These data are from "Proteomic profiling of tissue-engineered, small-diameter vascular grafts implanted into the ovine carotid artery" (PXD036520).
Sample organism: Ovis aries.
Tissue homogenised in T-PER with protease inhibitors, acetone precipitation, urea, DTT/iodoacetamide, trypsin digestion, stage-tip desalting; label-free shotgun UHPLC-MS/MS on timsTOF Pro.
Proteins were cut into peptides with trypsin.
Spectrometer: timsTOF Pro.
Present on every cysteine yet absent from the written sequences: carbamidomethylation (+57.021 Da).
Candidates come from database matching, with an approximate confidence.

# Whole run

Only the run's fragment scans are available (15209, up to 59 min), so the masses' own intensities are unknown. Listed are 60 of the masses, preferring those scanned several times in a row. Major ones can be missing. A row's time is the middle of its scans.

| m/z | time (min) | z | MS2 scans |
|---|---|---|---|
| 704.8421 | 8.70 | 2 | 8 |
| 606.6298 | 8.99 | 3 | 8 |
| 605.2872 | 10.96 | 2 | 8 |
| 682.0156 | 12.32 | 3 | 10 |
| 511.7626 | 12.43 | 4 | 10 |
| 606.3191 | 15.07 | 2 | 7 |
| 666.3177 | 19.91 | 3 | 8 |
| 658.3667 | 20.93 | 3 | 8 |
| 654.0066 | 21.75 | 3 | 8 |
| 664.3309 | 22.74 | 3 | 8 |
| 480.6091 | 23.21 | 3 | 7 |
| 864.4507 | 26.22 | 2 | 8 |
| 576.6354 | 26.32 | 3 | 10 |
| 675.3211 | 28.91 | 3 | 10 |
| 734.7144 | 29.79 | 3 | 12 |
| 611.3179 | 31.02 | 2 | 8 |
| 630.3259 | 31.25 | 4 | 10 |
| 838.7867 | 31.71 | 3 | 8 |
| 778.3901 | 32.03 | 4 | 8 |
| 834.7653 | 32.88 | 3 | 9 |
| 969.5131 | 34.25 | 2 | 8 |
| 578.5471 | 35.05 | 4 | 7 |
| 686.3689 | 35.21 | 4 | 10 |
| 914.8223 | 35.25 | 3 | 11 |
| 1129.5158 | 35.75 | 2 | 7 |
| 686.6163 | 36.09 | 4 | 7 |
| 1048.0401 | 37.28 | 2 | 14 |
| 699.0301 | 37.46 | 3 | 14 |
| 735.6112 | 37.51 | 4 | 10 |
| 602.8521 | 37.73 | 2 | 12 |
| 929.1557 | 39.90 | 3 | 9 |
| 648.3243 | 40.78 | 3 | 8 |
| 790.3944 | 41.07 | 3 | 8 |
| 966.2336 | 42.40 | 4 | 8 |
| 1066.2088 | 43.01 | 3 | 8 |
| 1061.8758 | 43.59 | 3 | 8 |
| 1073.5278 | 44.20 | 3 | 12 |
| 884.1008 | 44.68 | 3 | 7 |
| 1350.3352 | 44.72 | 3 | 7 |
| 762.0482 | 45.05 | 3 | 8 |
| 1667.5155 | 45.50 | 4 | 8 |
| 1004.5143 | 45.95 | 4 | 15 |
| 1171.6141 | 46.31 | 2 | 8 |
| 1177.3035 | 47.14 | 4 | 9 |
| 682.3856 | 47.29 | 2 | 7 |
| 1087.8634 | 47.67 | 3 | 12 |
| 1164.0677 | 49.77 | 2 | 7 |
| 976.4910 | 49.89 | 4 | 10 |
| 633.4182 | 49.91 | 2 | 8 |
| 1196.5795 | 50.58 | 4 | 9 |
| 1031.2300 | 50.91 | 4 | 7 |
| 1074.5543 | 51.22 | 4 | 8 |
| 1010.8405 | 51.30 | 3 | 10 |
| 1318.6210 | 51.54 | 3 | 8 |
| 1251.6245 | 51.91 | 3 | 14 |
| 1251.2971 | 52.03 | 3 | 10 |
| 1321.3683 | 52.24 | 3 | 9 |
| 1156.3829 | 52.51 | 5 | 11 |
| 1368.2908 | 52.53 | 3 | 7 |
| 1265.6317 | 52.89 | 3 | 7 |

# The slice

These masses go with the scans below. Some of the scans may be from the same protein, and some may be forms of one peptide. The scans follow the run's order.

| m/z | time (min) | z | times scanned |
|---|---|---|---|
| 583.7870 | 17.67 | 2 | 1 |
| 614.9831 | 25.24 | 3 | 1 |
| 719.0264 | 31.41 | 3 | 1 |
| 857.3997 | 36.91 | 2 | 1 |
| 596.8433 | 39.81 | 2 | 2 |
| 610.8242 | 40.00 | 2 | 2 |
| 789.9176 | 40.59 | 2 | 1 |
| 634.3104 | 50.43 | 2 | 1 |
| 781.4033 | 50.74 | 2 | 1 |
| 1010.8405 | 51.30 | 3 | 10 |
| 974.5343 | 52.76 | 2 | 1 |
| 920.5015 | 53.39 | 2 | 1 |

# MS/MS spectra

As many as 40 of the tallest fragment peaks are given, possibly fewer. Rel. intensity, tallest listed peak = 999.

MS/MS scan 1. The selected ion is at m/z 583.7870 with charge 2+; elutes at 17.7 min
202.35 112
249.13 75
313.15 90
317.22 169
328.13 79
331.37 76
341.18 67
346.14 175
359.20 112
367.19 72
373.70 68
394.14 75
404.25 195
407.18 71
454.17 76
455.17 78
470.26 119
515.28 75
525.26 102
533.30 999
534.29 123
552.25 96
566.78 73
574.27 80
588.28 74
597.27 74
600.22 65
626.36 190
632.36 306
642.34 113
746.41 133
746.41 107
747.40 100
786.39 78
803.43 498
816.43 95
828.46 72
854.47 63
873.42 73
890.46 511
Ions assigned:
317.22 → y(3)
404.25 → y(4)
533.30 → y(5)
632.36 → y(6)
746.41 → y(7)
373.70 → y(7)(2+)
803.43 → y(8)
890.46 → y(9)
515.28 → y(5)-18
786.39 → y(8)-17
873.42 → y(9)-17
346.14 → b(3)-18
249.13 → a(2)
Sequence: EFSGNVESGLK [near certain, 99%]

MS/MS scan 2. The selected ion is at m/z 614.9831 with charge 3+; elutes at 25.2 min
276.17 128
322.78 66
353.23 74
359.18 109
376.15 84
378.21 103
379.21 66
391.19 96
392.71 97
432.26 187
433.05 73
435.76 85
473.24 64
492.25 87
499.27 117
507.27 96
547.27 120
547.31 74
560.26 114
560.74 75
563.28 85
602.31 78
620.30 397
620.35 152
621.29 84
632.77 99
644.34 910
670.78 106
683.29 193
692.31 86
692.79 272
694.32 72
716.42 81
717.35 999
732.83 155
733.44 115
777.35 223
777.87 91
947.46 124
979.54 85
Ions assigned:
276.17 → y(2)
391.19 → y(3)
492.25 → y(4)
563.28 → y(5)
620.30 → y(6)
717.35 → y(7)
359.18 → y(7)(2+)
379.21 → b(3)
507.27 → b(4)
620.35 → b(5)
733.44 → b(6)
499.27 → b(8)(2+)
716.42 → b(6)-17
979.54 → b(8)-18
Sequence: QHLQLLYTEPGATDTR [near certain, 99%]

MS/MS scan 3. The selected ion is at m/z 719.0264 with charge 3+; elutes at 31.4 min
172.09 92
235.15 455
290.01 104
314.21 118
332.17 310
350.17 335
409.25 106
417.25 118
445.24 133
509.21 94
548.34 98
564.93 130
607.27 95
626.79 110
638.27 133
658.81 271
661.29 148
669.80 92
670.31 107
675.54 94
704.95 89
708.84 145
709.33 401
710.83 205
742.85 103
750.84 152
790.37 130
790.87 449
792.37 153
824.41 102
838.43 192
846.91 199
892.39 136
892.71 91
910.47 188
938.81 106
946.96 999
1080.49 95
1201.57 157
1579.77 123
Ions assigned:
409.25 → y(3)
838.43 → y(7)
1201.57 → y(10)
708.84 → y(12)(2+)
790.37 → y(13)(2+)
846.91 → y(14)(2+)
946.96 → y(16)(2+)
350.17 → b(3)
332.17 → b(3)-18
445.24 → b(4)-18
314.21 → SLI internal
Sequence: YVSLIYTNYEAGKEDYVK [very likely, 90%]

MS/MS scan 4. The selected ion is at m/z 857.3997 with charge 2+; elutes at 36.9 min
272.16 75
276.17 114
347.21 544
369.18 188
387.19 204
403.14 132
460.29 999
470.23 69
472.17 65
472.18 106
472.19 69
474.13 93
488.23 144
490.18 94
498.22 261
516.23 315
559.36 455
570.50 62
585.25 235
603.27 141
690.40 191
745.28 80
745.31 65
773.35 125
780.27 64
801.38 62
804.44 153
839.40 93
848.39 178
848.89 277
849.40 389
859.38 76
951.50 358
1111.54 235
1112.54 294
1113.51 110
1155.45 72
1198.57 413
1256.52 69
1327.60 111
Ions assigned:
276.17 → y(2)
347.21 → y(3)
460.29 → y(4)
559.36 → y(5)
690.40 → y(6)
804.44 → y(7)
951.50 → y(8)
1111.54 → y(9)
1198.57 → y(10)
1327.60 → y(11)
272.16 → b(3)
387.19 → b(4)
516.23 → b(5)
603.27 → b(6)
1155.45 → b(10)
369.18 → b(4)-18
498.22 → b(5)-18
585.25 → b(6)-18
745.28 → b(7)-18
848.39 → prec-18(2+)
848.89 → prec-17(2+)
403.14 → GTDE internal
849.40 → prec-17(2+) iso1
1112.54 → y(9) iso1
Sequence: LGTDESCFNMVLATR [near certain, 99%]

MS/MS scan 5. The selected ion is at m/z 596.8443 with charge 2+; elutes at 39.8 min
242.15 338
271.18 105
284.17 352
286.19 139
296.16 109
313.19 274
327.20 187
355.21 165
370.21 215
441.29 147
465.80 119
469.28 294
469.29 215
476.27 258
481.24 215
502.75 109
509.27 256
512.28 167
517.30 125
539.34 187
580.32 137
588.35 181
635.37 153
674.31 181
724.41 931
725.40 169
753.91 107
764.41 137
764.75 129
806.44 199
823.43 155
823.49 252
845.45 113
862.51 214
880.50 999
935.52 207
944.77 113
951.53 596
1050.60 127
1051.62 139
Ions assigned:
284.17 → y(2)
355.21 → y(3)
880.50 → y(7)
951.53 → y(8)
476.27 → y(8)(2+)
242.15 → b(2)
313.19 → b(3)
725.40 → b(6)
296.16 → b(3)-17
Sequence: LQAQQRLAHK [toss-up, 55%]; something unlisted [toss-up, 45%]

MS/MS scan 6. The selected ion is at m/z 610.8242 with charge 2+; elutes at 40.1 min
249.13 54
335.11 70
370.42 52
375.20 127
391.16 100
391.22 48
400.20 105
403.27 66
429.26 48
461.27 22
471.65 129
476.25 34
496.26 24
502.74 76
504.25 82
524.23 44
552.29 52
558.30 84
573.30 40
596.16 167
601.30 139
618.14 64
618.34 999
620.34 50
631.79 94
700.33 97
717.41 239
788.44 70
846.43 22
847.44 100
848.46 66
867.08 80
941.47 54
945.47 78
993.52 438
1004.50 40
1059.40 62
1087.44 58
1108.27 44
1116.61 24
Ions assigned:
618.34 → y(5)
717.41 → y(6)
993.52 → y(8)
375.20 → b(3)
504.25 → b(4)
847.44 → b(7)
601.30 → y(5)-17
Sequence: NIFEVPFQAR [near certain, 99%]

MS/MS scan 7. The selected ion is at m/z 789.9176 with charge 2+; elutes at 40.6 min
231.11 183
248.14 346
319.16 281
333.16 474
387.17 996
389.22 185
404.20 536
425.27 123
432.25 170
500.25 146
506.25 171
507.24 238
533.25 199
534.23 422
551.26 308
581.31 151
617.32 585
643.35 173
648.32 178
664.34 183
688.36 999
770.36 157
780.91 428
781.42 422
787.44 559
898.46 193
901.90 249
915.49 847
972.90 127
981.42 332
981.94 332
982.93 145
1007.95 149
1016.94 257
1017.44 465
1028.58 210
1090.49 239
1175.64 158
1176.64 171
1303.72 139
Ions assigned:
319.16 → y(3)
432.25 → y(4)
617.32 → y(6)
688.36 → y(7)
787.44 → y(8)
915.49 → y(9)
1028.58 → y(10)
1175.64 → y(11)
1303.72 → y(12)
404.20 → b(3)
551.26 → b(4)
664.34 → b(5)
898.46 → y(9)-17
643.35 → y(12)-18(2+)
387.17 → b(3)-17
533.25 → b(4)-18
534.23 → b(4)-17
248.14 → a(2)
780.91 → prec-18(2+)
389.22 → QFI internal
1176.64 → y(11) iso1
Sequence: QFQFIQVAGQLGDK [near certain, 99%]

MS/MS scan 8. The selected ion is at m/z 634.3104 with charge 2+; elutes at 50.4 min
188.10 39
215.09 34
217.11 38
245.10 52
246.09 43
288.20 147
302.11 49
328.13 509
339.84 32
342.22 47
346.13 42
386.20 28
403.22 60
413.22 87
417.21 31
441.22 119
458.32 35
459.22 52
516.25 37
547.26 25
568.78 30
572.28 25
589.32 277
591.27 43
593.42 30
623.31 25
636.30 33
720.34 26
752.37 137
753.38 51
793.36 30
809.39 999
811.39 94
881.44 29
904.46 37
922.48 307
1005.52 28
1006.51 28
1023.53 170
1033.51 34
Ions assigned:
288.20 → y(2)
403.22 → y(3)
589.32 → y(4)
752.37 → y(5)
809.39 → y(6)
922.48 → y(7)
1023.53 → y(8)
245.10 → b(2)
459.22 → b(4)
516.25 → b(5)
386.20 → y(3)-17
572.28 → y(4)-17
904.46 → y(7)-18
1005.52 → y(8)-18
1006.51 → y(8)-17
568.78 → y(9)-18(2+)
328.13 → b(3)-18
441.22 → b(4)-18
302.11 → WD internal
Sequence: (ac)-AMTLGYWDLR [near certain, 99%]

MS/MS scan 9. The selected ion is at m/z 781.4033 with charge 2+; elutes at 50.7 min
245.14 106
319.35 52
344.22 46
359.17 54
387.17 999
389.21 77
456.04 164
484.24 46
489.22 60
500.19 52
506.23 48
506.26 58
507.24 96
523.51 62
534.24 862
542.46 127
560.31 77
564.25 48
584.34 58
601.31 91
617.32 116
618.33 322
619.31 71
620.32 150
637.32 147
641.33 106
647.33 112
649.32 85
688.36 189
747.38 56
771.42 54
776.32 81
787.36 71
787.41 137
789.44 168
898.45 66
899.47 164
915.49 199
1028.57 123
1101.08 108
Relative to scan 7, this peptide measures about 17.03 Da lighter. The peaks in common include that scan's y(6), y(7), y(9) and y(10). Shifted by that mass: that scan's b(3) to 387.17, b(4) to 534.24.
Ions assigned:
560.31 → y(5)
617.32 → y(6)
688.36 → y(7)
915.49 → y(9)
1028.57 → y(10)
387.17 → b(3)
534.24 → b(4)
647.33 → b(5)
898.45 → y(9)-17
359.17 → a(3)
Sequence: (pyro)-QFQFIQVAGQLGDK [very likely, 90%]

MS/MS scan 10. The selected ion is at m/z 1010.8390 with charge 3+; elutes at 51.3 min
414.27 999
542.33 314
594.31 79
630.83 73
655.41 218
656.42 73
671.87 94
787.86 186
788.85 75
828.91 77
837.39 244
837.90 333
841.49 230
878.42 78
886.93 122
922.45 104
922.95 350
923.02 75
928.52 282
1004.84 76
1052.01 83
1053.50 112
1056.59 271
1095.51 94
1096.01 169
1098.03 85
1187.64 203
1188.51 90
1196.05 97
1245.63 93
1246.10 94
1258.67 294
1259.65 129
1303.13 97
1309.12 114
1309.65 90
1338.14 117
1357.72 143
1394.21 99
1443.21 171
Ions assigned:
414.27 → y(4)
542.33 → y(5)
655.41 → y(6)
841.49 → y(7)
928.52 → y(8)
1056.59 → y(9)
1187.64 → y(10)
594.31 → y(10)(2+)
1258.67 → y(11)
1357.72 → y(12)
787.86 → b(13)(2+)
837.39 → b(14)(2+)
886.93 → b(15)(2+)
922.45 → b(16)(2+)
1052.01 → b(18)(2+)
1095.51 → b(19)(2+)
1309.12 → b(22)(2+)
878.42 → b(15)-17(2+)
1004.84 → prec-18(3+)
837.90 → b(14)(2+) iso1
1096.01 → b(19)(2+) iso1
Sequence: MLLADQDQSWKEEVVAMQSWLQGPLK [very likely, 90%]

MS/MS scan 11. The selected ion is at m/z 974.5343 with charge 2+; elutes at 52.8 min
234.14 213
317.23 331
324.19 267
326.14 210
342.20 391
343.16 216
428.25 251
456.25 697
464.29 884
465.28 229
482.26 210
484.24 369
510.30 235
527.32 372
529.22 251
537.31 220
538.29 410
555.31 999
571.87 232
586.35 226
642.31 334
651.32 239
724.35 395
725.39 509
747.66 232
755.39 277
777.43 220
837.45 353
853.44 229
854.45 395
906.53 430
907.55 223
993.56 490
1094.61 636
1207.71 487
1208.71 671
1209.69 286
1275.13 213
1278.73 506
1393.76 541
Ions assigned:
464.29 → y(4)
906.53 → y(8)
993.56 → y(9)
1094.61 → y(10)
1207.71 → y(11)
1278.73 → y(12)
1393.76 → y(13)
342.20 → b(3)
456.25 → b(4)
555.31 → b(5)
854.45 → b(8)
324.19 → b(3)-18
537.31 → b(5)-18
538.29 → b(5)-17
724.35 → b(7)-17
837.45 → b(8)-17
428.25 → a(4)
527.32 → a(5)
343.16 → ENV internal
1208.71 → y(11) iso1
Sequence: VIENVDALTSLESLFLGK [near certain, 99%]

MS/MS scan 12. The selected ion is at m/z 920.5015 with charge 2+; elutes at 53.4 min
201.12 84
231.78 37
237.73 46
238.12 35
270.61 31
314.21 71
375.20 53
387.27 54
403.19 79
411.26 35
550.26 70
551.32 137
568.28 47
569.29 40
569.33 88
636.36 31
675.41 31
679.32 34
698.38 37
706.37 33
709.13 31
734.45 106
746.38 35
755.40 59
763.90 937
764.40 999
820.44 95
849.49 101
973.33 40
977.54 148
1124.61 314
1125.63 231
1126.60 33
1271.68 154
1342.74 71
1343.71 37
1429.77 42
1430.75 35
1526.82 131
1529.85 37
Ions assigned:
387.27 → y(3)
734.45 → y(6)
849.49 → y(7)
977.54 → y(8)
1124.61 → y(9)
1271.68 → y(10)
1342.74 → y(11)
1429.77 → y(12)
1526.82 → y(13)
763.90 → y(13)(2+)
820.44 → y(14)(2+)
201.12 → b(2)
314.21 → b(3)
411.26 → b(4)
569.33 → b(6)
706.37 → y(12)-18(2+)
755.40 → y(13)-17(2+)
551.32 → b(6)-18
698.38 → b(7)-18
403.19 → PSAF internal
550.26 → PSAFF internal
764.40 → y(13)(2+) iso1
Sequence: SLLPSAFFQDFSLLVR [near certain, 99%]

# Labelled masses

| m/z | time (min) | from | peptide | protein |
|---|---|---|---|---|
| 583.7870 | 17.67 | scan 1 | EFSGNVESGLK | ANXA7 |
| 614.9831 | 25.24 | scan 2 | QHLQLLYTEPGATDTR | Collagen alpha-1(XVIII) chain (A0A836AKD0) |
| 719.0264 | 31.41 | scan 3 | YVSLIYTNYEAGKEDYVK | Uncharacterized protein (A0AC11EII5) |
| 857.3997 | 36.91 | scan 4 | LGTDESCFNMVLATR | ANXA7 |
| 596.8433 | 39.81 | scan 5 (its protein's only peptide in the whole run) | LQAQQRLAHK (uncertain) | POLE, if the peptide is right (rests on one peptide) |
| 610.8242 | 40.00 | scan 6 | NIFEVPFQAR | Hyaluronan and proteoglycan link protein 3 (A0A835ZXX5) |
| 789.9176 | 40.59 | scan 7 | QFQFIQVAGQLGDK | Hyaluronan and proteoglycan link protein 3 (A0A835ZXX5) |
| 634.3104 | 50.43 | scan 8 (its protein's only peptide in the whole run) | (ac)-AMTLGYWDLR | Uncharacterized protein (A0AC11B553) (rests on one peptide) |
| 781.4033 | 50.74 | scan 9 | (pyro)-QFQFIQVAGQLGDK | Hyaluronan and proteoglycan link protein 3 (A0A835ZXX5) |
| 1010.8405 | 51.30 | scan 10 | MLLADQDQSWKEEVVAMQSWLQGPLK | Uncharacterized protein (A0AC11EII5) |
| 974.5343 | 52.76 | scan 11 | VIENVDALTSLESLFLGK | PPP1R7 |
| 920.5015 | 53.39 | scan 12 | SLLPSAFFQDFSLLVR | Collagen alpha-1(XVIII) chain (A0A836AKD0) |

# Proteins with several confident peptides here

- Scans 1 and 4: 2 peptides of Annexin A7 (ANXA7, A0AC11CAN2). These scans cover residues 357-371 and 398-408 of its 488 residues.
- Scans 2 and 12: 2 peptides of Collagen alpha-1(XVIII) chain (JEQ12_001904, A0A836AKD0). These scans cover residues 538-553 and 589-604 of its 1785 residues.
- Scans 3 and 10: 2 peptides of Uncharacterized protein (LOC105607169, A0AC11EII5). These scans cover residues 73-98 and 157-174 of its 263 residues.
- Scans 6, 7 and 9: 2 peptides of Hyaluronan and proteoglycan link protein 3 (JEQ12_007709, A0A835ZXX5). These scans cover residues 210-223 and 399-408 of its 805 residues.